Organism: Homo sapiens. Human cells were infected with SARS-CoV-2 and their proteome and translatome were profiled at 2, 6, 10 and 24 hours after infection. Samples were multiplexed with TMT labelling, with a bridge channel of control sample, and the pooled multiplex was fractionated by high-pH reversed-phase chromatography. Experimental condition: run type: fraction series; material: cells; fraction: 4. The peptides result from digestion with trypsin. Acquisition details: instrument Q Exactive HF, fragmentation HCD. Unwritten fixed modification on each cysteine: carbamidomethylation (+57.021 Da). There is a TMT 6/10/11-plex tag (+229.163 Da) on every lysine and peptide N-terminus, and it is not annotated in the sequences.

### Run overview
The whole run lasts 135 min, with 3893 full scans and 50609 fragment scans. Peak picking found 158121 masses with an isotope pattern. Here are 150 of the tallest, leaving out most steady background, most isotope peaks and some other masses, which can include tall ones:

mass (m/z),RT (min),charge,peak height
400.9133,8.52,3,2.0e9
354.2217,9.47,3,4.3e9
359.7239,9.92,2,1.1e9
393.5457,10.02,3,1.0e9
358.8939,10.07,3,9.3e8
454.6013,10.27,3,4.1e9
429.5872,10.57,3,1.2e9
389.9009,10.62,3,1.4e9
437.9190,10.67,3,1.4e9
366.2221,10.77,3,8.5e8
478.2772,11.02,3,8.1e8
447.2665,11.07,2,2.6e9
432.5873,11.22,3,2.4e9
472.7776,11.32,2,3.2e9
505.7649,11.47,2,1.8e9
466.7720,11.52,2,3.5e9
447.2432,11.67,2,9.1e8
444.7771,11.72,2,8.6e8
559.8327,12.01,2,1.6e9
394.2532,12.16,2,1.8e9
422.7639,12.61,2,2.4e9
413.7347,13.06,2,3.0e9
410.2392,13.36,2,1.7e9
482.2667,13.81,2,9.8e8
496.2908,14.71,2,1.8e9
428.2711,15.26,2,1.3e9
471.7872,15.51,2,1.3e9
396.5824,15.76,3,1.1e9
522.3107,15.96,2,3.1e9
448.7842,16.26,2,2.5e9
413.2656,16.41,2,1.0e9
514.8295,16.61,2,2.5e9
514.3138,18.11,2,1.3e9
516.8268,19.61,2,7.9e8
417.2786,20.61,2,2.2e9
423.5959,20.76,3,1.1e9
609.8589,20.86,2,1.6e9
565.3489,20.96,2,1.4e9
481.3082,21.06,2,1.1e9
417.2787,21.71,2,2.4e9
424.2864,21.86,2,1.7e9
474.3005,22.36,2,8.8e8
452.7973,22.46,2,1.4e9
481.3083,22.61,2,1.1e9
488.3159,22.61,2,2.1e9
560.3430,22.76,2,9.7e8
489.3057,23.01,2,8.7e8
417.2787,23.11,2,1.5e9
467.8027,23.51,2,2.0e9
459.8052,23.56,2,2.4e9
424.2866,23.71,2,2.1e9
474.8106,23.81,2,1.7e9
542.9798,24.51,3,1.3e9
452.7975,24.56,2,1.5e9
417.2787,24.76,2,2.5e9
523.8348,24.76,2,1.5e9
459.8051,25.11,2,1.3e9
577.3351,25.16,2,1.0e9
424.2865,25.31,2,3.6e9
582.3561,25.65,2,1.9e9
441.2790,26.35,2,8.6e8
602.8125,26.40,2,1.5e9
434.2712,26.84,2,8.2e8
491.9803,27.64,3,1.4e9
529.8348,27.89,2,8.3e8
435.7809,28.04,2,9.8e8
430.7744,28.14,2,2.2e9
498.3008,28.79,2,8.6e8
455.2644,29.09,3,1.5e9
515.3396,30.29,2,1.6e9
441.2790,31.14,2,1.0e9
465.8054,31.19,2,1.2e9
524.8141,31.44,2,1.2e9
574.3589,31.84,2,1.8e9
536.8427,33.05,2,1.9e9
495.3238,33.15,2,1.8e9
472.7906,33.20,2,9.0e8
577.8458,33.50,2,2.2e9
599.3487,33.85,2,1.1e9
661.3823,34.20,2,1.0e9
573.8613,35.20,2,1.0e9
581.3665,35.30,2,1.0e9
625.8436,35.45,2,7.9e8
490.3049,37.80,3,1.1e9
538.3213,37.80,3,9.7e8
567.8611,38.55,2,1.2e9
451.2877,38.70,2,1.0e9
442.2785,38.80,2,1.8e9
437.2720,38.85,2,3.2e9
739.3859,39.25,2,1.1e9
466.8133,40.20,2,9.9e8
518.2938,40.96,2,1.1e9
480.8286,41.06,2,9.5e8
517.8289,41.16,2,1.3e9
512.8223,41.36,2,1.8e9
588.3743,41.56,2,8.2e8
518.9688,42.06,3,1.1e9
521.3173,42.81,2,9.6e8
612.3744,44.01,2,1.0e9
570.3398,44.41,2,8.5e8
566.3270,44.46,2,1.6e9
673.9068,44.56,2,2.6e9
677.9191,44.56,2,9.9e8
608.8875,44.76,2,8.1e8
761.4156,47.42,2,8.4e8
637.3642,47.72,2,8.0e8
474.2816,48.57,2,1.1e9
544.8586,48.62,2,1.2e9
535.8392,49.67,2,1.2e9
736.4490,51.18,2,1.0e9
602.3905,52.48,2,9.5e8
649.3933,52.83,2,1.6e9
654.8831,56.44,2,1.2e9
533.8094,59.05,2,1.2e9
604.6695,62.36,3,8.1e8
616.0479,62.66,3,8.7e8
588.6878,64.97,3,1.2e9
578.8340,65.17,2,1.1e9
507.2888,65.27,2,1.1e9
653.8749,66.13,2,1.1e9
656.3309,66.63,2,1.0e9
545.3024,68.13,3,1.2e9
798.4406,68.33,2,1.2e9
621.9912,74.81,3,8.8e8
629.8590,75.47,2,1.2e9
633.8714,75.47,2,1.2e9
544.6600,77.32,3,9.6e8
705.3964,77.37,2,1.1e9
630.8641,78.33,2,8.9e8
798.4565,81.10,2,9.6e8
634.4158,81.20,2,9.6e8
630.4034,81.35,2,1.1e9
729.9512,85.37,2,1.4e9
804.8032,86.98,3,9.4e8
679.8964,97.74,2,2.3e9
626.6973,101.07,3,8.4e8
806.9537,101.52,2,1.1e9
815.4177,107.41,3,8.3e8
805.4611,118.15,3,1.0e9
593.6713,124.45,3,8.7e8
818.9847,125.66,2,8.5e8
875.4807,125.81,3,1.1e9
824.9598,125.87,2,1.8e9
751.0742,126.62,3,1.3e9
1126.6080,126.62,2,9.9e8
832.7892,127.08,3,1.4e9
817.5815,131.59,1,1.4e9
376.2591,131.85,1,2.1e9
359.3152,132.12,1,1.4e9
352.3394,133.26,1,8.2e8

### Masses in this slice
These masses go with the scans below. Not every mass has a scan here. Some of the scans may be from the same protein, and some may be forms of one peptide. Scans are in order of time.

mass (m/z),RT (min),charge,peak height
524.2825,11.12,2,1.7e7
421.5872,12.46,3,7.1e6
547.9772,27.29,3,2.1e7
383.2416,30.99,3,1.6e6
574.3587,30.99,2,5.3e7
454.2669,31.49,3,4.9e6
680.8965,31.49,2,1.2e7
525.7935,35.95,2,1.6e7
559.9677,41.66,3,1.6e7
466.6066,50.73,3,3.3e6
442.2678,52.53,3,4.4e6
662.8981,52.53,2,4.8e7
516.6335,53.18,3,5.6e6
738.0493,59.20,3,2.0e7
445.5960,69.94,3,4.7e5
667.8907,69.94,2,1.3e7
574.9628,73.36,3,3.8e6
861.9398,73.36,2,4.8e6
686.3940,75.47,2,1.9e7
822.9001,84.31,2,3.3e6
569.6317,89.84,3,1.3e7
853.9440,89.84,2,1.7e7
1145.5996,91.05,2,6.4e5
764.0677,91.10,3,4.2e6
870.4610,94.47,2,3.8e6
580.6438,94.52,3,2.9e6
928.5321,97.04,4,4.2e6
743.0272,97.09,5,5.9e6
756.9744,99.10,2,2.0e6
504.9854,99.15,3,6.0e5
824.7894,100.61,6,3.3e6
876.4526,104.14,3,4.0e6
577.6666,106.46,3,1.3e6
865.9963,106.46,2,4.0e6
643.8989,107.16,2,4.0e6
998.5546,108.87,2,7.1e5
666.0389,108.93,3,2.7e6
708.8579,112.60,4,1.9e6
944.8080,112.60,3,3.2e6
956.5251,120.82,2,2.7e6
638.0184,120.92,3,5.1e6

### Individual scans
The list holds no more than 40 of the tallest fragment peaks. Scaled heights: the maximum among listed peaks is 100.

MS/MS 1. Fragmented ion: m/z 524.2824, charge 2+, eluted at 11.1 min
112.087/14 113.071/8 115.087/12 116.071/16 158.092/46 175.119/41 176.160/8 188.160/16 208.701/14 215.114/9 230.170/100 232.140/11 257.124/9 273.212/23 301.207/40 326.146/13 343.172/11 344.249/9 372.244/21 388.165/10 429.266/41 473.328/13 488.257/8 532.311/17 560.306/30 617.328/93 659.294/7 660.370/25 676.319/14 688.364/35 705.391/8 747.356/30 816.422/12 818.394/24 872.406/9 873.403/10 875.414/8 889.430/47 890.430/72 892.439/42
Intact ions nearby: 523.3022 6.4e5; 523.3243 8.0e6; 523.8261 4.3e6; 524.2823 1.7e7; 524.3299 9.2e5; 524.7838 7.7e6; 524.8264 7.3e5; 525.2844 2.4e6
Peptide call: AAGMGAQGR
Chance of being right: 99%
Source protein: Inositol 1,4,5-trisphosphate-gated calcium channel ITPR3 (ITPR3, Q14573)
What each peak is: 175.119 y(1) +R; 232.140 y(2) +G; 488.257 y(5) +GAQ; 676.319 y(7) +GM; 747.356 y(8) +A; 301.207 b(1) +A; 372.244 b(2) +A; 429.266 b(3) +G; 560.306 b(4) +M; 617.328 b(5) +G; 688.364 b(6) +A; 816.422 b(7) +Q; 158.092 y(1)-17; 215.114 y(2)-17; 343.172 y(3)-17; 659.294 y(7)-17; 273.212 a(1); 344.249 a(2); 532.311 a(4); 660.370 a(6); 257.124 int(GAQ); 388.165 int(MGAQ); 112.087 immonium R-17; 230.170 intact tag

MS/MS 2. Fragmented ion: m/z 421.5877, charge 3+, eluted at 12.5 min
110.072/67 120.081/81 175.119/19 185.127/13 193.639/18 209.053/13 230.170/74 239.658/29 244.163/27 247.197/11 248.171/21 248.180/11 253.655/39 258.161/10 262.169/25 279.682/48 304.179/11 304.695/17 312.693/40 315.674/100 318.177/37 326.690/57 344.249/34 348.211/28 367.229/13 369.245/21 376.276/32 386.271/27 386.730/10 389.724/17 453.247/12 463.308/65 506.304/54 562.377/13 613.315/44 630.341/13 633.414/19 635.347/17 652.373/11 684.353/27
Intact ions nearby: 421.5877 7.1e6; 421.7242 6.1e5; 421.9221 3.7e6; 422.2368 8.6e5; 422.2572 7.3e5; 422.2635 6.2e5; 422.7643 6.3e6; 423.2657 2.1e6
Peptide call: REDAVSK
Chance of being right: 99%
Source protein: Translocon-associated protein subunit gamma (SSR3, Q9UNL2)
What each peak is: 376.276 y(1) +K; 463.308 y(2) +S; 562.377 y(3) +V; 633.414 y(4) +A; 386.271 b(1) +R; 193.639 b(1)^2; 258.161 b(2)^2 +E; 630.341 b(3) +D; 315.674 b(3)^2; 613.315 b(3)-17; 684.353 b(4)-17; 230.170 intact tag

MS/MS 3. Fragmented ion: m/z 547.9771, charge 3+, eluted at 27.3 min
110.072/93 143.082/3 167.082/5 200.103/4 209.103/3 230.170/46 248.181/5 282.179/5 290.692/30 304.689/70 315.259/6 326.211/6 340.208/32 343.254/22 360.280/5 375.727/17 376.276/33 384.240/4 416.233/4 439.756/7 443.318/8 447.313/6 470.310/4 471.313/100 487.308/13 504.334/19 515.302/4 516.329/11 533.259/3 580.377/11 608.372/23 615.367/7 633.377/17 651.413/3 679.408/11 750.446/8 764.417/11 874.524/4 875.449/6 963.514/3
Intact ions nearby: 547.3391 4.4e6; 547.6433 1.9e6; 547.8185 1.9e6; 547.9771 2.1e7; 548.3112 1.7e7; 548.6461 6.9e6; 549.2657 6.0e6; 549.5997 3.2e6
Peptide call: LQHAAQMEQK
Chance of being right: 99%
Source protein: Inositol 1,4,5-trisphosphate-gated calcium channel ITPR3 (ITPR3, Q14573)
What each peak is: 376.276 y(1) +K; 504.334 y(2) +Q; 633.377 y(3) +E; 764.417 y(4) +M; 963.514 y(6) +AQ; 343.254 b(1) +L; 471.313 b(2) +Q; 608.372 b(3) +H; 304.689 b(3)^2; 679.408 b(4) +A; 340.208 b(4)^2; 750.446 b(5) +A; 375.727 b(5)^2; 439.756 b(6)^2 +Q; 487.308 y(2)-17; 615.367 y(3)-18; 875.449 y(5)-17; 315.259 a(1); 443.318 a(2); 580.377 a(3); 651.413 a(4); 143.082 int(AA); 200.103 int(AQ); 209.103 int(HA); 110.072 immonium H; 230.170 intact tag

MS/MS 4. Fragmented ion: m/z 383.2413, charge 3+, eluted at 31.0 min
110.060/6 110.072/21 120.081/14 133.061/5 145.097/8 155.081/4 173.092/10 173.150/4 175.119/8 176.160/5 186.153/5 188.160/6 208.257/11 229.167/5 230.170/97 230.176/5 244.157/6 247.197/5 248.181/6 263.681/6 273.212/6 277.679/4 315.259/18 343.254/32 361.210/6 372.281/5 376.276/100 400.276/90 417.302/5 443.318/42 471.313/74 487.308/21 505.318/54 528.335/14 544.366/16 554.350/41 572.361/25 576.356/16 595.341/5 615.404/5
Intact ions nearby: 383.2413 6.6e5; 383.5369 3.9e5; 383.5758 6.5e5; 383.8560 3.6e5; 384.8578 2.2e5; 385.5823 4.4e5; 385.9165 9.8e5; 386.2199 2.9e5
Peptide call: LGATAEK
Chance of being right: 99%
Source protein: Vinculin (VCL, P18206)
What each peak is: 376.276 y(1) +K; 505.318 y(2) +E; 576.356 y(3) +A; 343.254 b(1) +L; 400.276 b(2) +G; 471.313 b(3) +A; 572.361 b(4) +T; 487.308 y(2)-18; 244.157 y(2)-18^2; 554.350 b(4)-18; 315.259 a(1); 372.281 a(2); 443.318 a(3); 544.366 a(4); 145.097 int(AT-28); 155.081 int(AT-18); 173.092 int(AT); 230.170 intact tag

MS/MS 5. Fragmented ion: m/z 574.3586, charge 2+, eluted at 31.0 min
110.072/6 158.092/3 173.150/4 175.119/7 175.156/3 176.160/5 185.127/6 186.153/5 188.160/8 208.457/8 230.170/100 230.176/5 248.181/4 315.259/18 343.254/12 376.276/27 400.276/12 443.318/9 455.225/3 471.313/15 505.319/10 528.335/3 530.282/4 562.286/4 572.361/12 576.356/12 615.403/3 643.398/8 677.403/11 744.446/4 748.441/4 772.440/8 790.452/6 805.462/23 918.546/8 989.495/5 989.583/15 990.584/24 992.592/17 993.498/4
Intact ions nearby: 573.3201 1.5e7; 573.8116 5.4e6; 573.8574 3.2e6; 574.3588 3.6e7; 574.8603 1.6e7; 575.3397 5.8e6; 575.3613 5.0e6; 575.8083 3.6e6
Same neutral mass as scan 4, at another charge and at about the same time. Shared peaks include scan 4's b(1), b(2), b(3), b(4), y(1), y(2) and y(3).
Peptide call: LGATAEK
Chance of being right: 99%
Source protein: Vinculin (VCL, P18206)
What each peak is: 376.276 y(1) +K; 505.319 y(2) +E; 576.356 y(3) +A; 677.403 y(4) +T; 748.441 y(5) +A; 805.462 y(6) +G; 343.254 b(1) +L; 400.276 b(2) +G; 471.313 b(3) +A; 572.361 b(4) +T; 643.398 b(5) +A; 772.440 b(6) +E; 315.259 a(1); 443.318 a(3); 615.403 a(5); 744.446 a(6); 230.170 intact tag

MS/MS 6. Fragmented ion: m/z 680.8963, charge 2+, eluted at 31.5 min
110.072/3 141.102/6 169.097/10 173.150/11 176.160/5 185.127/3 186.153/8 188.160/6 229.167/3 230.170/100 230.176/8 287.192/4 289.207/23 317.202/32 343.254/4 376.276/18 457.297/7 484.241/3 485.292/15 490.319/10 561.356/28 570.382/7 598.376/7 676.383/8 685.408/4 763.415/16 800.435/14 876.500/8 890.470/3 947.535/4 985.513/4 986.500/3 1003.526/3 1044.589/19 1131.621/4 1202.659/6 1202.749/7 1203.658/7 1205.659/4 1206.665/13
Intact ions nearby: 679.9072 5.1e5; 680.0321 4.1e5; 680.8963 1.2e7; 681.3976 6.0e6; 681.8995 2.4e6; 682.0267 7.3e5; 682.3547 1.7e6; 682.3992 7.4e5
Peptide call: SPALSDANK
Chance of being right: 99%
Source protein: DNA mismatch repair protein Msh6 (MSH6, P52701)
What each peak is: 376.276 y(1) +K; 490.319 y(2) +N; 561.356 y(3) +A; 676.383 y(4) +D; 763.415 y(5) +S; 876.500 y(6) +L; 947.535 y(7) +A; 1044.589 y(8) +P; 317.202 b(1) +S; 485.292 b(3) +PA; 598.376 b(4) +L; 685.408 b(5) +S; 800.435 b(6) +D; 985.513 b(8) +AN; 289.207 a(1); 457.297 a(3); 570.382 a(4); 141.102 int(PA-28); 169.097 int(PA); 185.127 int(AL); 484.241 int(PALSD); 230.170 intact tag

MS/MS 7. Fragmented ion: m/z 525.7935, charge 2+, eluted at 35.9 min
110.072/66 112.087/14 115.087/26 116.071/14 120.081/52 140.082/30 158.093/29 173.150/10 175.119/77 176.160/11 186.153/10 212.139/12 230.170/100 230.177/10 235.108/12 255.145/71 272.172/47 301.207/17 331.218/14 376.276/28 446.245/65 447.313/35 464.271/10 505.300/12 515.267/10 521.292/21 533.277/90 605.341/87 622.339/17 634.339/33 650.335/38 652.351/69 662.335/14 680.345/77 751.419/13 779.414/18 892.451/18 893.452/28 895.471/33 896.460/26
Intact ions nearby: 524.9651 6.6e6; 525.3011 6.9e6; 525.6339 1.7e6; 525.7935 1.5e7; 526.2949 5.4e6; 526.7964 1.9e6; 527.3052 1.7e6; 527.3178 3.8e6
Peptide call: TDSFVPR
Chance of being right: 99%
Source protein: Inositol 1,4,5-trisphosphate-gated calcium channel ITPR3 (ITPR3, Q14573)
What each peak is: 175.119 y(1) +R; 272.172 y(2) +P; 605.341 y(5) +SFV; 331.218 b(1) +T; 446.245 b(2) +D; 533.277 b(3) +S; 680.345 b(4) +F; 779.414 b(5) +V; 158.093 y(1)-17; 255.145 y(2)-17; 515.267 b(3)-18; 662.335 b(4)-18; 652.351 a(4); 751.419 a(5); 235.108 int(SF); 112.087 immonium R-17; 120.081 immonium F; 230.170 intact tag

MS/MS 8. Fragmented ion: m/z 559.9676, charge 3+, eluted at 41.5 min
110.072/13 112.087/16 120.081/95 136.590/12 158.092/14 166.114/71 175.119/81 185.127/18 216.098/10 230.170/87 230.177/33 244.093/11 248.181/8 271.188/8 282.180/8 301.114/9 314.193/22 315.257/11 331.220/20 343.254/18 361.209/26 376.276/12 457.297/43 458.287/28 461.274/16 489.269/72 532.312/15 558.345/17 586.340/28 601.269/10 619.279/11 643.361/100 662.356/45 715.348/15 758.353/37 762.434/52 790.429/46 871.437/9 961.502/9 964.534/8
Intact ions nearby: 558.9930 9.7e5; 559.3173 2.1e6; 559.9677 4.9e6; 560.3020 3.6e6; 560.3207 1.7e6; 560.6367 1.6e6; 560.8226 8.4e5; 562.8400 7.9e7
Peptide call: LNEGFISQNDRR
Chance of being right: 99%
Source protein: Inositol 1,4,5-trisphosphate-gated calcium channel ITPR3 (ITPR3, Q14573)
What each peak is: 175.119 y(1) +R; 331.220 y(2) +R; 166.114 y(2)^2; 343.254 b(1) +L; 457.297 b(2) +N; 586.340 b(3) +E; 643.361 b(4) +G; 790.429 b(5) +F; 158.092 y(1)-17; 314.193 y(2)-17; 758.353 y(6)-17; 871.437 y(7)-17; 315.257 a(1); 558.345 a(3); 762.434 a(5); 216.098 int(SQ); 244.093 int(NE); 301.114 int(NEG); 112.087 immonium R-17; 120.081 immonium F; 230.170 intact tag

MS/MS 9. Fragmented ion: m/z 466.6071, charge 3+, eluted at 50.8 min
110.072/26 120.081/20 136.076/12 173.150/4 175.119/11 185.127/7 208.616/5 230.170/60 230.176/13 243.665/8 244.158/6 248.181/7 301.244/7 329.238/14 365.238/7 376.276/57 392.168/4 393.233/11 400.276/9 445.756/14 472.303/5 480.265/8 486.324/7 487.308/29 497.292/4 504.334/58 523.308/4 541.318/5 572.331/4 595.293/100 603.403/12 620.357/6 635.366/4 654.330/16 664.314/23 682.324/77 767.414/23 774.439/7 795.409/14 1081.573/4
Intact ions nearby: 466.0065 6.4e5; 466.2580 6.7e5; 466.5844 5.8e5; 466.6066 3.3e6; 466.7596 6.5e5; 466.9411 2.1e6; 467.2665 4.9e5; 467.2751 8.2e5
Peptide call: YSDSLVQK
Chance of being right: 99%
Source protein: DNA mismatch repair protein Msh6 (MSH6, P52701)
What each peak is: 376.276 y(1) +K; 504.334 y(2) +Q; 603.403 y(3) +V; 393.233 b(1) +Y; 480.265 b(2) +S; 595.293 b(3) +D; 682.324 b(4) +S; 795.409 b(5) +L; 486.324 y(2)-18; 487.308 y(2)-17; 244.158 y(2)-17^2; 664.314 b(4)-18; 365.238 a(1); 654.330 a(4); 767.414 a(5); 136.076 immonium Y; 230.170 intact tag

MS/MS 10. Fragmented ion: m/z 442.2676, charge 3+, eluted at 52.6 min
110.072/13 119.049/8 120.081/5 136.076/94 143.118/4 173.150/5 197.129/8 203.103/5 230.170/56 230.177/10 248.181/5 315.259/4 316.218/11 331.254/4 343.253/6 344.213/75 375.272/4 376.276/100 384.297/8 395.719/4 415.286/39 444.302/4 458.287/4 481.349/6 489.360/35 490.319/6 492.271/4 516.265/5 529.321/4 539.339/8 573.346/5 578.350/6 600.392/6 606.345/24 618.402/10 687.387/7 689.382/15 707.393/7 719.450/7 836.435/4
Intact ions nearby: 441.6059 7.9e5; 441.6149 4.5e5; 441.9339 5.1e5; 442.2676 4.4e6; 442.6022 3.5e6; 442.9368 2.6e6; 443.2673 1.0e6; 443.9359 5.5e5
Peptide call: NVYTEIK
Chance of being right: 98%
Source protein: Inositol 1,4,5-trisphosphate-gated calcium channel ITPR3 (ITPR3, Q14573) (or a close relative)
What each peak is: 376.276 y(1) +K; 489.360 y(2) +I; 618.402 y(3) +E; 719.450 y(4) +T; 344.213 b(1) +N; 606.345 b(3) +VY; 707.393 b(4) +T; 836.435 b(5) +E; 600.392 y(3)-18; 689.382 b(4)-18; 316.218 a(1); 415.286 a(2); 578.350 a(3); 136.076 immonium Y; 230.170 intact tag

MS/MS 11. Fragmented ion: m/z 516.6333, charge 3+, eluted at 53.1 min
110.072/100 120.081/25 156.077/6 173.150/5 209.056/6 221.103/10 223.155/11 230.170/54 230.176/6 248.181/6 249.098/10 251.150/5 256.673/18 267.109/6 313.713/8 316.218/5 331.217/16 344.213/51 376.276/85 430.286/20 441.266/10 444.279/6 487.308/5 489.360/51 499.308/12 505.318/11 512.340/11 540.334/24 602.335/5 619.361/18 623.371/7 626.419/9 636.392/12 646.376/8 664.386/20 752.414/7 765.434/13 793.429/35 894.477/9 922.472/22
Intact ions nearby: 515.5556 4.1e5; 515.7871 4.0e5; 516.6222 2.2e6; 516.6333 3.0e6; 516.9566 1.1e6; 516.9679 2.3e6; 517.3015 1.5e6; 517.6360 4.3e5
Peptide call: TVSFEEHIK
Chance of being right: 99%
Source protein: Inositol 1,4,5-trisphosphate-gated calcium channel ITPR3 (ITPR3, Q14573) (or a close relative)
What each peak is: 376.276 y(1) +K; 489.360 y(2) +I; 626.419 y(3) +H; 313.713 y(3)^2; 331.217 b(1) +T; 430.286 b(2) +V; 664.386 b(4) +SF; 793.429 b(5) +E; 922.472 b(6) +E; 499.308 b(3)-18; 646.376 b(4)-18; 636.392 a(4); 765.434 a(5); 894.477 a(6); 223.155 int(HI-28); 249.098 int(EH-18); 251.150 int(HI); 267.109 int(EH); 110.072 immonium H; 120.081 immonium F; 230.170 intact tag

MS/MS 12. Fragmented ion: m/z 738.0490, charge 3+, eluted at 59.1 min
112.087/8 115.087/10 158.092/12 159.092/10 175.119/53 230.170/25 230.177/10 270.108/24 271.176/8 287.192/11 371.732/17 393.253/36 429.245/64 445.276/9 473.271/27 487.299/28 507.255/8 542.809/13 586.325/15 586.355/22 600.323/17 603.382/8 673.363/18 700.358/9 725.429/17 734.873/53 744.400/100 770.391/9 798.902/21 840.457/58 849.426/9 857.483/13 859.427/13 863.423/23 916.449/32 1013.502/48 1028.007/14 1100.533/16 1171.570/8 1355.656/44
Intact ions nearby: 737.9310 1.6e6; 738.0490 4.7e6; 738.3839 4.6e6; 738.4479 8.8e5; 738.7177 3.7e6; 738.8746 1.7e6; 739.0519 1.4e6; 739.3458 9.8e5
Peptide call: GWLRDPSASPGDAGEQAIR
Chance of being right: 99%
Source protein: Vinculin (VCL, P18206)
What each peak is: 175.119 y(1) +R; 487.299 y(4) +QAI; 673.363 y(6) +GE; 744.400 y(7) +A; 859.427 y(8) +D; 916.449 y(9) +G; 1013.502 y(10) +P; 507.255 y(10)^2; 1100.533 y(11) +S; 1171.570 y(12) +A; 1355.656 y(14) +PS; 287.192 b(1) +G; 473.271 b(2) +W; 586.355 b(3) +L; 371.732 b(4)^2 +R; 857.483 b(5) +D; 429.245 b(5)^2; 600.323 b(9)^2; 734.873 b(12)^2 +PGD; 770.391 b(13)^2 +A; 798.902 b(14)^2 +G; 863.423 b(15)^2 +E; 158.092 y(1)-17; 271.176 y(2)-17; 725.429 b(4)-17; 840.457 b(5)-17; 445.276 a(2); 270.108 int(PGD); 112.087 immonium R-17; 159.092 immonium W; 230.170 intact tag

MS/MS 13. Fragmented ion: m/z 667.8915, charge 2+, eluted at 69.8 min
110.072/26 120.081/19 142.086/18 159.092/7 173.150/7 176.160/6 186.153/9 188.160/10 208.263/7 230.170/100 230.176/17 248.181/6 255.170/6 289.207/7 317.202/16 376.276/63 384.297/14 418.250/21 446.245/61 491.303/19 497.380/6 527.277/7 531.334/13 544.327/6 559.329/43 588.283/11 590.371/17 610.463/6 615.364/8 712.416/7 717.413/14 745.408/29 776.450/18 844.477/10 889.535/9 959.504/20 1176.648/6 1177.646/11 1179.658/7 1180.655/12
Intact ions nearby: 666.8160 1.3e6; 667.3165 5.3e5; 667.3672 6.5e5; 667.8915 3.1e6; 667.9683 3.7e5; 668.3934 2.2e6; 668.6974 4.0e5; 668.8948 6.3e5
Peptide call: SELWVDK
Chance of being right: 99%
Source protein: Inositol 1,4,5-trisphosphate-gated calcium channel ITPR3 (ITPR3, Q14573)
What each peak is: 376.276 y(1) +K; 491.303 y(2) +D; 590.371 y(3) +V; 776.450 y(4) +W; 889.535 y(5) +L; 317.202 b(1) +S; 446.245 b(2) +E; 559.329 b(3) +L; 745.408 b(4) +W; 844.477 b(5) +V; 959.504 b(6) +D; 289.207 a(1); 418.250 a(2); 531.334 a(3); 717.413 a(4); 159.092 immonium W; 230.170 intact tag

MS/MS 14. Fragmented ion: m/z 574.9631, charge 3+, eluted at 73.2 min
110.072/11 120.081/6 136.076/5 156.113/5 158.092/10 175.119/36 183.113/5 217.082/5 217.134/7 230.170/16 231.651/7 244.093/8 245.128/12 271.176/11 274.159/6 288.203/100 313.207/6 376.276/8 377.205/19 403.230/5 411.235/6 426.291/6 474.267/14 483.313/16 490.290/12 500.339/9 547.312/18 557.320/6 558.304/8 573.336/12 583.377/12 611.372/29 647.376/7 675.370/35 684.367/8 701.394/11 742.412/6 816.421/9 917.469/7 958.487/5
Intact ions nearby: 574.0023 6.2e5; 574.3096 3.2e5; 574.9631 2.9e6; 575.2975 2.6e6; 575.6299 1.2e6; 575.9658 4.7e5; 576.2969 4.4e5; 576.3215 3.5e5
Peptide call: M[Oxidation]LGQMTDQVADLR
Chance of being right: 99%
Source protein: Vinculin (VCL, P18206)
What each peak is: 175.119 y(1) +R; 288.203 y(2) +L; 403.230 y(3) +D; 474.267 y(4) +A; 573.336 y(5) +V; 701.394 y(6) +Q; 816.421 y(7) +D; 917.469 y(8) +T; 377.205 b(1) +M[Oxidation]; 490.290 b(2) +L; 547.312 b(3) +G; 675.370 b(4) +Q; 158.092 y(1)-17; 271.176 y(2)-17; 684.367 y(6)-17; 426.291 b(2)-64; 483.313 b(3)-64; 611.372 b(4)-64; 742.412 b(5)-64; 958.487 b(7)-64; 647.376 a(4); 217.082 int(TD); 244.093 int(DQ); 230.170 intact tag

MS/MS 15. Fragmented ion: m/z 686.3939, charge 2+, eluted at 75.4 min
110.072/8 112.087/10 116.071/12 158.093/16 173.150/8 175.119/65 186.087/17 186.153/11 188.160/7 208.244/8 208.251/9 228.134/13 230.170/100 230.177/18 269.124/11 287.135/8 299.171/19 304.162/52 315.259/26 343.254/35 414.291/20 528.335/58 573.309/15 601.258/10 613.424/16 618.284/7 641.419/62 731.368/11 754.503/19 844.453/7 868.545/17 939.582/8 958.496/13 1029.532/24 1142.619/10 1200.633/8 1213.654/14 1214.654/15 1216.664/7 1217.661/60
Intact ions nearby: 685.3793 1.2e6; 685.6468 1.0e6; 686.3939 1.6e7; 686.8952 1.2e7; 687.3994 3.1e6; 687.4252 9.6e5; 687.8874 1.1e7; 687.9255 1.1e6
Peptide call: LANLINAEER
Chance of being right: 99%
Source protein: DNA mismatch repair protein Msh6 (MSH6, P52701)
What each peak is: 175.119 y(1) +R; 304.162 y(2) +E; 618.284 y(5) +NAE; 731.368 y(6) +I; 844.453 y(7) +L; 958.496 y(8) +N; 1029.532 y(9) +A; 343.254 b(1) +L; 414.291 b(2) +A; 528.335 b(3) +N; 641.419 b(4) +L; 754.503 b(5) +I; 868.545 b(6) +N; 939.582 b(7) +A; 158.093 y(1)-17; 287.135 y(2)-17; 601.258 y(5)-17; 315.259 a(1); 613.424 a(4); 186.087 int(AN); 228.134 int(NL); 299.171 int(ANL); 112.087 immonium R-17; 230.170 intact tag

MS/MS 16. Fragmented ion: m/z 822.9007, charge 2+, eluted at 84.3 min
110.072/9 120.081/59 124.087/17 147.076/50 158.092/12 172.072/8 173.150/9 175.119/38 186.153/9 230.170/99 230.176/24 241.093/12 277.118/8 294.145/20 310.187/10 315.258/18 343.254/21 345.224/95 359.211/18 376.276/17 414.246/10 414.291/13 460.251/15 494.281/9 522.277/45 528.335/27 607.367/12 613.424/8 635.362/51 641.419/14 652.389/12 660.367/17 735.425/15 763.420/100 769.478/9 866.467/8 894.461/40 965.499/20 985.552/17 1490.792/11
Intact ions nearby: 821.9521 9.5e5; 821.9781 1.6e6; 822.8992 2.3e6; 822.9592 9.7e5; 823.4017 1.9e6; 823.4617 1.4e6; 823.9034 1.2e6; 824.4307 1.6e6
Peptide call: EYLQMAQNGSFQ
Chance of being right: 99%
Source protein: Cysteine--tRNA ligase, cytoplasmic (CARS1, P49589)
What each peak is: 147.076 y(1) +Q; 294.145 y(2) +F; 359.211 b(1) +E; 522.277 b(2) +Y; 635.362 b(3) +L; 763.420 b(4) +Q; 894.461 b(5) +M; 965.499 b(6) +A; 277.118 y(2)-17; 494.281 a(2); 607.367 a(3); 735.425 a(4); 866.467 a(5); 172.072 int(NG); 120.081 immonium F; 230.170 intact tag
Probably co-isolated: IANLQTDLSDGLR (2+), giving 175.119 y(1); 345.224 y(3); 414.291 b(2); 460.251 y(4); 528.335 b(3); 641.419 b(4); 660.367 y(6); 769.478 b(5); 985.552 b(7)

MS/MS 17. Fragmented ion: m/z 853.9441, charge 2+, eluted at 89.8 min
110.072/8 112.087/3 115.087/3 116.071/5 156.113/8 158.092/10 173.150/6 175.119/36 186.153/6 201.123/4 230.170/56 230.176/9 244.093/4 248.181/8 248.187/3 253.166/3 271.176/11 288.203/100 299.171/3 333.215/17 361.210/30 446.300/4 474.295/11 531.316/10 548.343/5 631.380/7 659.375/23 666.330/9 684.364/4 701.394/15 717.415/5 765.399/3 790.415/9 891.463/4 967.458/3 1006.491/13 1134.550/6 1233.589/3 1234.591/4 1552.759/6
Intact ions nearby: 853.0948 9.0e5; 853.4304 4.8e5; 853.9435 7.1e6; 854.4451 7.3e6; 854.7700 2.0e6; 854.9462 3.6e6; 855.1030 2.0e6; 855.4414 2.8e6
Against scan 14, the neutral mass is about 15.99 Da lighter. Recurring here: scan 14's y(1), y(2) and y(6). Moved by the same mass: that scan's b(1) to 361.210, b(2) to 474.295, b(3) to 531.316, b(4) to 659.375.
Peptide call: MLGQMTDQVADLR
Chance of being right: 99%
Source protein: Vinculin (VCL, P18206)
What each peak is: 175.119 y(1) +R; 288.203 y(2) +L; 701.394 y(6); 1233.589 y(11); 361.210 b(1) +M; 474.295 b(2) +L; 531.316 b(3) +G; 659.375 b(4) +Q; 790.415 b(5) +M; 891.463 b(6) +T; 1006.491 b(7) +D; 1134.550 b(8) +Q; 158.092 y(1)-17; 271.176 y(2)-17; 684.364 y(6)-17; 333.215 a(1); 446.300 a(2); 631.380 a(4); 244.093 int(DQ); 299.171 int(LGQ); 112.087 immonium R-17; 230.170 intact tag; 1234.591 y(11) M+1

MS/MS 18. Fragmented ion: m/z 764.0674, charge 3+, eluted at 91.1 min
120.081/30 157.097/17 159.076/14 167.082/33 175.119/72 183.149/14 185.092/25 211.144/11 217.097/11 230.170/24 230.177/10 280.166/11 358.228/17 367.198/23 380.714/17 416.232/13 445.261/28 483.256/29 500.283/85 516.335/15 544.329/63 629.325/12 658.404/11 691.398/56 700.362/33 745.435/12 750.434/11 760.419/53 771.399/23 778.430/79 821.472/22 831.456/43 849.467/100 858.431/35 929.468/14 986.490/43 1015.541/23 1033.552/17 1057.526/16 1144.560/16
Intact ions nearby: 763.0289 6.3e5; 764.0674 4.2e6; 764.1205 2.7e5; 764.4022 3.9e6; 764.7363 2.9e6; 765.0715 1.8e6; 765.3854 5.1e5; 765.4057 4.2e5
Peptide call: QSVFSAPSLSAGASAAEPLDR
Chance of being right: 99%
Source protein: Inositol 1,4,5-trisphosphate-gated calcium channel ITPR3 (ITPR3, Q14573)
What each peak is: 175.119 y(1) +R; 500.283 y(4) +PLD; 629.325 y(5) +E; 700.362 y(6) +A; 771.399 y(7) +A; 858.431 y(8) +S; 929.468 y(9) +A; 986.490 y(10) +G; 1057.526 y(11) +A; 1144.560 y(12) +S; 358.228 b(1) +Q; 445.261 b(2) +S; 544.329 b(3) +V; 691.398 b(4) +F; 778.430 b(5) +S; 849.467 b(6) +A; 1033.552 b(8) +PS; 483.256 y(4)-17; 760.419 b(5)-18; 831.456 b(6)-18; 1015.541 b(8)-18; 516.335 a(3); 750.434 a(5); 821.472 a(6); 157.097 int(PS-28); 159.076 int(SA); 167.082 int(PS-18); 183.149 int(PL-28); 185.092 int(PS); 211.144 int(PL); 120.081 immonium F; 230.170 intact tag

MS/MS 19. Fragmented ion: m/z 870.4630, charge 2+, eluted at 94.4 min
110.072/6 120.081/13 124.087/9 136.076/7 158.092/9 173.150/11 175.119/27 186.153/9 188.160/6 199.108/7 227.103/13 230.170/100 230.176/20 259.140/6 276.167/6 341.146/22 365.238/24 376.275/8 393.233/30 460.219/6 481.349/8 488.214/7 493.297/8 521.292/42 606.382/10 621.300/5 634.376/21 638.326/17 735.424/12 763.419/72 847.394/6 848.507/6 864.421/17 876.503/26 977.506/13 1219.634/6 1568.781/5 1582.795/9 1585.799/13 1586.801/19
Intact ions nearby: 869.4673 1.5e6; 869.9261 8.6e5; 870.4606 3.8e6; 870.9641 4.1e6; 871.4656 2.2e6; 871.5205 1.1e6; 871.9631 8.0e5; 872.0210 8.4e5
Peptide call: YQLEIPENFTTR
Chance of being right: 99%
Source protein: DNA mismatch repair protein Msh6 (MSH6, P52701)
What each peak is: 175.119 y(1) +R; 276.167 y(2) +T; 638.326 y(5) +NFT; 864.421 y(7) +PE; 977.506 y(8) +I; 1219.634 y(10) +LE; 393.233 b(1) +Y; 521.292 b(2) +Q; 634.376 b(3) +L; 763.419 b(4) +E; 876.503 b(5) +I; 158.092 y(1)-17; 259.140 y(2)-17; 621.300 y(5)-17; 847.394 y(7)-17; 365.238 a(1); 493.297 a(2); 606.382 a(3); 735.424 a(4); 848.507 a(5); 199.108 int(PE-28); 227.103 int(PE); 341.146 int(PEN); 488.214 int(PENF); 120.081 immonium F; 136.076 immonium Y; 230.170 intact tag

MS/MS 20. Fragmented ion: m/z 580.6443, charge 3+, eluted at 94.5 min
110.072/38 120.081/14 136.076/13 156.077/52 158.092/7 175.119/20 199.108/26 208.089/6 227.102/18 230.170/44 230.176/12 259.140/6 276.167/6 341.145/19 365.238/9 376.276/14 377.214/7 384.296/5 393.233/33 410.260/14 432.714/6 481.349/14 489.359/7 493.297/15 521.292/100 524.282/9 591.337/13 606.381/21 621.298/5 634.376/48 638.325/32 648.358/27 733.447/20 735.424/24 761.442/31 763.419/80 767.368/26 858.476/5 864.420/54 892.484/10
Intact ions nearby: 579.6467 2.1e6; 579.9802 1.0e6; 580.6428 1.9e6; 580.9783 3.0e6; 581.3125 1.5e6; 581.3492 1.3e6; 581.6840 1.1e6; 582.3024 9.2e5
The same neutral mass as scan 19, in a different charge state and at about the same time. Shared peaks include scan 19's b(1), b(2), b(3), b(4), y(1), y(2), y(5) and y(7).
Peptide call: YQLEIPENFTTR
Chance of being right: 99%
Source protein: DNA mismatch repair protein Msh6 (MSH6, P52701)
What each peak is: 175.119 y(1) +R; 276.167 y(2) +T; 377.214 y(3) +T; 524.282 y(4) +F; 638.325 y(5) +N; 767.368 y(6) +E; 864.420 y(7) +P; 432.714 y(7)^2; 393.233 b(1) +Y; 521.292 b(2) +Q; 634.376 b(3) +L; 763.419 b(4) +E; 158.092 y(1)-17; 259.140 y(2)-17; 621.298 y(5)-17; 365.238 a(1); 493.297 a(2); 606.381 a(3); 735.424 a(4); 199.108 int(PE-28); 227.102 int(PE); 341.145 int(PEN); 120.081 immonium F; 136.076 immonium Y; 230.170 intact tag

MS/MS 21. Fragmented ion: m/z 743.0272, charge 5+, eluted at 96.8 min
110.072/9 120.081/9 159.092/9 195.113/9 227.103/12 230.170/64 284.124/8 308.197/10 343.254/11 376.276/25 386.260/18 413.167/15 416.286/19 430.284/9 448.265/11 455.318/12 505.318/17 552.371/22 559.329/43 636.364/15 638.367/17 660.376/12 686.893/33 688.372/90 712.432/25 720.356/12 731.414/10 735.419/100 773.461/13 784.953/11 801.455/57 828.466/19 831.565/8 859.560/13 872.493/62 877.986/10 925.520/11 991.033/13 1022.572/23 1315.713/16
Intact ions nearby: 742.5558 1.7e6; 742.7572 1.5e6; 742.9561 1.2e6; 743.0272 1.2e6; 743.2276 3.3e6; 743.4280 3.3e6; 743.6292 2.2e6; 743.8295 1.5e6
Peptide call: LTDELAPPKPPLPEGEVPPPRPPPPEEK
Chance of being right: 99%
Source protein: Vinculin (VCL, P18206)
What each peak is: 376.276 y(1) +K; 505.318 y(2) +E; 731.414 y(4) +PE; 828.466 y(5) +P; 925.520 y(6) +P; 1022.572 y(7) +P; 638.367 y(9)^2 +PR; 686.893 y(10)^2 +P; 735.419 y(11)^2 +P; 784.953 y(12)^2 +V; 877.986 y(14)^2 +GE; 991.033 y(16)^2 +PE; 343.254 b(1) +L; 559.329 b(3) +TD; 688.372 b(4) +E; 801.455 b(5) +L; 872.493 b(6) +A; 712.432 b(9)^2 +PPK; 660.376 a(4); 773.461 a(5); 195.113 int(PP); 227.103 int(PE); 284.124 int(PEG); 308.197 int(PPL); 413.167 int(PEGE); 448.265 int(PPPR); 455.318 int(PK); 552.371 int(PPK); 859.560 int(PPKPPL); 230.170 intact tag

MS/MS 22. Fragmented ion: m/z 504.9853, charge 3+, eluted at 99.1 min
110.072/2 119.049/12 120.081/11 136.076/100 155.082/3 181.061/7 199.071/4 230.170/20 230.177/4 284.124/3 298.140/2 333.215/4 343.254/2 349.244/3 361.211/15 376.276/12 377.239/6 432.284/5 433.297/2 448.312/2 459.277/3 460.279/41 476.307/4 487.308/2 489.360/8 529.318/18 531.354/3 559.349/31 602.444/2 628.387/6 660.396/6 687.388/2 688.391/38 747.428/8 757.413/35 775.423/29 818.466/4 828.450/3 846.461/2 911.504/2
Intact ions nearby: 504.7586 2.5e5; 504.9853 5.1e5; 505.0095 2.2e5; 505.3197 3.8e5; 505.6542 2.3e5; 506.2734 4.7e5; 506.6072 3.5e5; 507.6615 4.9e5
Peptide call: LADVPGEILK
Chance of being right: 90%
Source protein: DNA mismatch repair protein Msh3 (MSH3, P20585)
What each peak is: 376.276 y(1) +K; 489.360 y(2) +L; 602.444 y(3) +I; 343.254 b(1) +L; 529.318 b(3) +AD; 628.387 b(4) +V; 911.504 b(7) +PGE; 230.170 intact tag

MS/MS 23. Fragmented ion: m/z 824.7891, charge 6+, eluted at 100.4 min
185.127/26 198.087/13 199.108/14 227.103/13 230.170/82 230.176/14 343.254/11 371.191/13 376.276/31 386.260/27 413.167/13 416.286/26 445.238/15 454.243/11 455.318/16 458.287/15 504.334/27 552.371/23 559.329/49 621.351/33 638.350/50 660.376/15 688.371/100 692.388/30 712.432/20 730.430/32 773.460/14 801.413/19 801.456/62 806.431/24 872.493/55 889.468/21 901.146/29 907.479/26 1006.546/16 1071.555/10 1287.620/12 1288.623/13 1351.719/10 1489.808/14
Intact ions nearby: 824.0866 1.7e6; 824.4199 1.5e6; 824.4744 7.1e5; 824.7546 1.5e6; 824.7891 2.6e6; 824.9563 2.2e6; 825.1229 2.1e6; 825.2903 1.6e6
Peptide call: LTDELAPPKPPLPEGEVPPPRPPPPEEKDEEFPEQK picked at isotope +1
Chance of being right: 90%
Source protein: Vinculin (VCL, P18206)
What each peak is: 376.276 y(1) +K; 504.334 y(2) +Q; 730.430 y(4) +PE; 1006.546 y(6) +EF; 901.146 y(19)^3; 1071.555 y(24)^3; 343.254 b(1) +L; 559.329 b(3) +TD; 688.371 b(4) +E; 801.456 b(5) +L; 872.493 b(6) +A; 712.432 b(9)^2 +PPK; 660.376 a(4); 773.460 a(5); 185.127 int(LA); 199.108 int(PE-28); 227.103 int(PE); 413.167 int(PEGE); 455.318 int(PK); 552.371 int(PPK); 230.170 intact tag

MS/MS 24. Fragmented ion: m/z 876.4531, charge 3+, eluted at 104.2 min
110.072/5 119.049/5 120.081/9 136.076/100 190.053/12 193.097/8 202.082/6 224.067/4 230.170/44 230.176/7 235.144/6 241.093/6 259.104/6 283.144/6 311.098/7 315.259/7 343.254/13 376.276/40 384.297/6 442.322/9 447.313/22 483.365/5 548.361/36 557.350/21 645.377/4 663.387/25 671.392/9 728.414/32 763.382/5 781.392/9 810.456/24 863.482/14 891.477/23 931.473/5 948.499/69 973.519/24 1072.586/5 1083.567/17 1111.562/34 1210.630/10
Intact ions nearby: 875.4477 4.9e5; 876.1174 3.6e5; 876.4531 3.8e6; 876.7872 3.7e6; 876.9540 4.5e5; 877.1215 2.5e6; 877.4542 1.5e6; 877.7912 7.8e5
Peptide call: IVDNGYGYVSNGSVYFDTAK
Chance of being right: 99%
Source protein: Cysteine--tRNA ligase, cytoplasmic (CARS1, P49589)
What each peak is: 376.276 y(1) +K; 447.313 y(2) +A; 548.361 y(3) +T; 663.387 y(4) +D; 810.456 y(5) +F; 973.519 y(6) +Y; 1072.586 y(7) +V; 343.254 b(1) +I; 442.322 b(2) +V; 557.350 b(3) +D; 671.392 b(4) +N; 728.414 b(5) +G; 891.477 b(6) +Y; 948.499 b(7) +G; 1111.562 b(8) +Y; 1210.630 b(9) +V; 645.377 y(4)-18; 931.473 b(7)-17; 315.259 a(1); 863.482 a(6); 1083.567 a(8); 202.082 int(SN); 241.093 int(SNG-18); 259.104 int(SNG); 120.081 immonium F; 136.076 immonium Y; 230.170 intact tag

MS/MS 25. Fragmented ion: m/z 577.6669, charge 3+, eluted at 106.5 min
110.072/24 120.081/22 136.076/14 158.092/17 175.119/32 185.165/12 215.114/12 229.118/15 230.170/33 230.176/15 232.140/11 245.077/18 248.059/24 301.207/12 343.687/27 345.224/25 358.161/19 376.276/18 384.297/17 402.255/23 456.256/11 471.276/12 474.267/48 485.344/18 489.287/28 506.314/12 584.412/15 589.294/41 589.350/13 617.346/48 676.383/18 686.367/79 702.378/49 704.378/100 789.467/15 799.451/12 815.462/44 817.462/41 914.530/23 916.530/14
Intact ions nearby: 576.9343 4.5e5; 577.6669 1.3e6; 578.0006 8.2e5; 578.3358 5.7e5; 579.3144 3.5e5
Peptide call: ATSQSLVILDELGR
Chance of being right: 99%
Source protein: DNA mismatch repair protein Msh3 (MSH3, P20585)
What each peak is: 175.119 y(1) +R; 232.140 y(2) +G; 345.224 y(3) +L; 474.267 y(4) +E; 589.294 y(5) +D; 702.378 y(6) +L; 815.462 y(7) +I; 914.530 y(8) +V; 301.207 b(1) +A; 402.255 b(2) +T; 489.287 b(3) +S; 617.346 b(4) +Q; 704.378 b(5) +S; 817.462 b(6) +L; 916.530 b(7) +V; 158.092 y(1)-17; 215.114 y(2)-17; 456.256 y(4)-18; 471.276 b(3)-18; 686.367 b(5)-18; 799.451 b(6)-18; 589.350 a(4); 676.383 a(5); 789.467 a(6); 229.118 int(LD); 245.077 int(DE); 358.161 int(LDE); 230.170 intact tag

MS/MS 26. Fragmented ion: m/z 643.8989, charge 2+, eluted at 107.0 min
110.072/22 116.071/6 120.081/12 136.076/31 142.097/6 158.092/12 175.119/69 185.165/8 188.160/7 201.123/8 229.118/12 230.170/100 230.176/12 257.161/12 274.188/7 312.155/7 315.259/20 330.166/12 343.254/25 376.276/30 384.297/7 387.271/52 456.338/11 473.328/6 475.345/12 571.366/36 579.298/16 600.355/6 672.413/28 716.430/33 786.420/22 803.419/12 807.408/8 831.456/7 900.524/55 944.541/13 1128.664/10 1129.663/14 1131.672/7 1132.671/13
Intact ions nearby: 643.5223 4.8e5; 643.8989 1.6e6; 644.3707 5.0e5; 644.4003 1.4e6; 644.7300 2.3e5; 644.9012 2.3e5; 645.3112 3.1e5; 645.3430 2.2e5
Peptide call: ILDTIDIVR
Chance of being right: 99%
Source protein: Membrane-associated phosphatidylinositol transfer protein 1 (PITPNM1, O00562)
What each peak is: 175.119 y(1) +R; 274.188 y(2) +V; 387.271 y(3) +I; 716.430 y(6) +TID; 831.456 y(7) +D; 944.541 y(8) +L; 343.254 b(1) +I; 456.338 b(2) +L; 571.366 b(3) +D; 672.413 b(4) +T; 900.524 b(6) +ID; 158.092 y(1)-17; 257.161 y(2)-17; 315.259 a(1); 201.123 int(LD-28); 229.118 int(LD); 312.155 int(LDT-18); 330.166 int(LDT); 230.170 intact tag

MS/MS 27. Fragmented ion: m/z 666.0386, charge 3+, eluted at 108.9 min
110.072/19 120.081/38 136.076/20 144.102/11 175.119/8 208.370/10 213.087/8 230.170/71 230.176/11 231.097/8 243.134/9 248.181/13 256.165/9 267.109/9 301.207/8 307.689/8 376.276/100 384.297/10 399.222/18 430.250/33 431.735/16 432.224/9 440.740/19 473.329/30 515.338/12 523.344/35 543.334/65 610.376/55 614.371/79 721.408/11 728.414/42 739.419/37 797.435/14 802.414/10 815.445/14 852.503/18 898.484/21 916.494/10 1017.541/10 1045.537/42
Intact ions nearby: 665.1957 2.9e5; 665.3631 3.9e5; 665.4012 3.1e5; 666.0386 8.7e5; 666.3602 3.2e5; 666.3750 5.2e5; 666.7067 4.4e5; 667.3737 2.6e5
Peptide call: AELANSTEVLESFK
Chance of being right: 99%
Source protein: Integrator complex subunit 10 (INTS10, Q9NVR2)
What each peak is: 376.276 y(1) +K; 523.344 y(2) +F; 610.376 y(3) +S; 739.419 y(4) +E; 852.503 y(5) +L; 301.207 b(1) +A; 430.250 b(2) +E; 543.334 b(3) +L; 614.371 b(4) +A; 728.414 b(5) +N; 815.445 b(6) +S; 916.494 b(7) +T; 1045.537 b(8) +E; 721.408 y(4)-18; 797.435 b(6)-18; 898.484 b(7)-18; 515.338 a(3); 1017.541 a(8); 213.087 int(TE-18); 231.097 int(TE); 243.134 int(EL); 120.081 immonium F; 230.170 intact tag

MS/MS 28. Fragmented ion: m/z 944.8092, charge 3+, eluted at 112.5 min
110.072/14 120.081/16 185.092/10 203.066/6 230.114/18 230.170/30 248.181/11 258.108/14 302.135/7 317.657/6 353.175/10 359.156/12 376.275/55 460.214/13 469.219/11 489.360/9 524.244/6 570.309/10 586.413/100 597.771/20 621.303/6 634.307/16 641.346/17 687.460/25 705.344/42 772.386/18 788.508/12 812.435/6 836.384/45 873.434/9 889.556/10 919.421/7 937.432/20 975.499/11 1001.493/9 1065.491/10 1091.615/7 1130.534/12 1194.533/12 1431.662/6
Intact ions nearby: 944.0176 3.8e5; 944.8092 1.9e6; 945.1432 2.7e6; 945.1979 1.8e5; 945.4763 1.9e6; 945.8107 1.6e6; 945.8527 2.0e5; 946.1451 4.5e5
Peptide call: M[Oxidation]QEAMTQEVSDVFSDTTTPIK
Chance of being right: 99%
Source protein: Vinculin (VCL, P18206)
What each peak is: 376.275 y(1) +K; 489.360 y(2) +I; 586.413 y(3) +P; 687.460 y(4) +T; 788.508 y(5) +T; 889.556 y(6) +T; 1091.615 y(8) +SD; 634.307 b(3) +M[Oxidation]QE; 705.344 b(4) +A; 836.384 b(5) +M; 937.432 b(6) +T; 1065.491 b(7) +Q; 1194.533 b(8) +E; 570.309 b(3)-64; 641.346 b(4)-64; 772.386 b(5)-64; 873.434 b(6)-64; 919.421 b(6)-18; 1001.493 b(7)-64; 1130.534 b(8)-64; 1431.662 b(11)-64; 203.066 int(SD); 230.114 int(TQ); 258.108 int(QE); 302.135 int(VSD); 359.156 int(TQE); 120.081 immonium F; 230.170 intact tag

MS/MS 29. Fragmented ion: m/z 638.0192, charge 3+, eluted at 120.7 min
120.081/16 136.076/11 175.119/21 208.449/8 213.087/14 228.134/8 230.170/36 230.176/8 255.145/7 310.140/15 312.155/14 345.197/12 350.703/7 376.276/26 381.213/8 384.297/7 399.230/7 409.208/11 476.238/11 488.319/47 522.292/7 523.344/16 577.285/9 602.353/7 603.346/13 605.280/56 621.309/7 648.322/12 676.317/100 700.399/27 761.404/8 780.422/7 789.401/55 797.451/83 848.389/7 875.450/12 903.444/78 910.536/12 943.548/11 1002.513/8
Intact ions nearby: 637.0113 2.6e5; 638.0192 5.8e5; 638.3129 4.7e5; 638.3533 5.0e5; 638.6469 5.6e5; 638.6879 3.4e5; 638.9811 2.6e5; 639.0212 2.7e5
Peptide call: DMEALNVLPPDVLTR
Chance of being right: 99%
Source protein: Cysteine--tRNA ligase, cytoplasmic (CARS1, P49589)
What each peak is: 175.119 y(1) +R; 488.319 y(4) +VLT; 603.346 y(5) +D; 700.399 y(6) +P; 350.703 y(6)^2; 797.451 y(7) +P; 399.230 y(7)^2; 910.536 y(8) +L; 345.197 b(1) +D; 476.238 b(2) +M; 605.280 b(3) +E; 676.317 b(4) +A; 789.401 b(5) +L; 903.444 b(6) +N; 1002.513 b(7) +V; 780.422 y(7)-17; 577.285 a(3); 648.322 a(4); 761.404 a(5); 875.450 a(6); 213.087 int(PD); 228.134 int(LN); 310.140 int(PPD); 312.155 int(PDV); 409.208 int(PPDV); 522.292 int(PPDVL); 230.170 intact tag

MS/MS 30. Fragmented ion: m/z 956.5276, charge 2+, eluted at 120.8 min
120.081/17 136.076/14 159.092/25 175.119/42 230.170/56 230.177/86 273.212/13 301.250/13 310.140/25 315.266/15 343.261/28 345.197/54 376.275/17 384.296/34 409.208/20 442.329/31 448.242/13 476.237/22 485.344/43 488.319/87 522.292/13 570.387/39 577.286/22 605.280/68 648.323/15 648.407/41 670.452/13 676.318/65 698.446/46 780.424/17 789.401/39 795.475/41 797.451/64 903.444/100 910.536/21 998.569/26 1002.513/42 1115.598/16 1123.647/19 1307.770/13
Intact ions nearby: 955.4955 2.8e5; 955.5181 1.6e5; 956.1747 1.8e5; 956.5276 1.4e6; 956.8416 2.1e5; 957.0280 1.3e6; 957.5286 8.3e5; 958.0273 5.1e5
The same neutral mass as scan 29, in a different charge state and at about the same time. The peaks in common include scan 29's b(4), b(5), b(6), b(7), y(1), y(4), y(7) and y(8).
Peptide call: DMEALNVLPPDVLTR
Chance of being right: 99%
Source protein: Cysteine--tRNA ligase, cytoplasmic (CARS1, P49589)
What each peak is: 175.119 y(1) +R; 488.319 y(4) +VLT; 797.451 y(7) +PPD; 910.536 y(8) +L; 1123.647 y(10) +NV; 1307.770 y(12) +AL; 345.197 b(1) +D; 476.237 b(2) +M; 605.280 b(3) +E; 676.318 b(4) +A; 789.401 b(5) +L; 903.444 b(6) +N; 1002.513 b(7) +V; 1115.598 b(8) +L; 780.424 y(7)-17; 448.242 a(2); 577.286 a(3); 648.323 a(4); 310.140 int(PPD); 409.208 int(PPDV); 522.292 int(PPDVL); 230.170 intact tag

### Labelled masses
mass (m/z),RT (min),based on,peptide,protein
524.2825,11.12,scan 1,AAGMGAQGR,ITPR3
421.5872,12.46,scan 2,REDAVSK,SSR3
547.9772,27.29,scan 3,LQHAAQMEQK,ITPR3
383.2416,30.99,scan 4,LGATAEK,VCL
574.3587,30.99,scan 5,LGATAEK,VCL
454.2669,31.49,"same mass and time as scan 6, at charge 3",SPALSDANK,MSH6
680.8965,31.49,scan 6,SPALSDANK,MSH6
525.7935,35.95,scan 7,TDSFVPR,ITPR3
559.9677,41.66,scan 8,LNEGFISQNDRR,ITPR3
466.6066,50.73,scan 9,YSDSLVQK,MSH6
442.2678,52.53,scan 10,NVYTEIK,ITPR3 (or a close relative)
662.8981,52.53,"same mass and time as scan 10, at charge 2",NVYTEIK,ITPR3 (or a close relative)
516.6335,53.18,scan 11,TVSFEEHIK,ITPR3 (or a close relative)
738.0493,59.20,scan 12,GWLRDPSASPGDAGEQAIR,VCL
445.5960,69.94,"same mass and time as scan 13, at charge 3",SELWVDK,ITPR3
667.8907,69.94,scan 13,SELWVDK,ITPR3
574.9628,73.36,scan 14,M[Oxidation]LGQMTDQVADLR,VCL
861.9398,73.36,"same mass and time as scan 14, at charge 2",M[Oxidation]LGQMTDQVADLR,VCL
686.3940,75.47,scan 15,LANLINAEER,MSH6
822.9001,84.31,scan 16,EYLQMAQNGSFQ,CARS1
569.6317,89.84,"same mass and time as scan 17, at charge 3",MLGQMTDQVADLR,VCL
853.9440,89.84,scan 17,MLGQMTDQVADLR,VCL
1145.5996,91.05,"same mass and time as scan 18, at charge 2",QSVFSAPSLSAGASAAEPLDR,ITPR3
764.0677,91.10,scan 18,QSVFSAPSLSAGASAAEPLDR,ITPR3
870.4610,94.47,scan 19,YQLEIPENFTTR,MSH6
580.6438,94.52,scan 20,YQLEIPENFTTR,MSH6
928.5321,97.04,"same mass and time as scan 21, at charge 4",LTDELAPPKPPLPEGEVPPPRPPPPEEK,VCL
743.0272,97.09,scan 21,LTDELAPPKPPLPEGEVPPPRPPPPEEK,VCL
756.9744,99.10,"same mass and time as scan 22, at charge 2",LADVPGEILK,MSH3
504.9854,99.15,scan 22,LADVPGEILK,MSH3
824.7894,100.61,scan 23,LTDELAPPKPPLPEGEVPPPRPPPPEEKDEEFPEQK picked at isotope +1,VCL
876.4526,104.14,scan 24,IVDNGYGYVSNGSVYFDTAK,CARS1
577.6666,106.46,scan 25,ATSQSLVILDELGR,MSH3
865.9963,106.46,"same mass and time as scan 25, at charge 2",ATSQSLVILDELGR,MSH3
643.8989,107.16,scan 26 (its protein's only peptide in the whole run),ILDTIDIVR,PITPNM1 (rests on one peptide)
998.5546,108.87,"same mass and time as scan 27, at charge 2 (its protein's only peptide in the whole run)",AELANSTEVLESFK,INTS10 (rests on one peptide)
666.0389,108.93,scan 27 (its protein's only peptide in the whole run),AELANSTEVLESFK,INTS10 (rests on one peptide)
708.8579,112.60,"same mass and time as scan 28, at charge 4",M[Oxidation]QEAMTQEVSDVFSDTTTPIK,VCL
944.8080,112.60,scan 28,M[Oxidation]QEAMTQEVSDVFSDTTTPIK,VCL
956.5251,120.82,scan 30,DMEALNVLPPDVLTR,CARS1
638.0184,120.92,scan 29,DMEALNVLPPDVLTR,CARS1

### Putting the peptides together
- Scans 1, 3, 7, 8, 10, 11, 13 and 18: 8 peptides of Inositol 1,4,5-trisphosphate-gated calcium channel ITPR3 (ITPR3, Q14573). These scans cover residues 93-102, 332-340, 377-383, 459-470, 933-953, 1124-1130, 1380-1386 and 2552-2560 of its 2671 residues. 2 of the peptides could also come from a close relative.
- Scans 4, 5, 12, 14, 17, 21, 23 and 28: 6 peptides of Vinculin (VCL, P18206). These scans cover residues 282-300, 327-339, 587-607, 640-646 and 854-889 of its 1134 residues.
- Scans 6, 9, 15, 19 and 20: 4 peptides of DNA mismatch repair protein Msh6 (MSH6, P52701). These scans cover residues 14-22, 469-476, 977-988 and 1015-1024 of its 1360 residues.
- Scans 16, 24, 29 and 30: 3 peptides of Cysteine--tRNA ligase, cytoplasmic (CARS1, P49589). These scans cover residues 226-240, 255-274 and 737-748 of its 748 residues.
- Scans 22 and 25: 2 peptides of DNA mismatch repair protein Msh3 (MSH3, P20585). These scans cover residues 966-979 and 1075-1084 of its 1137 residues.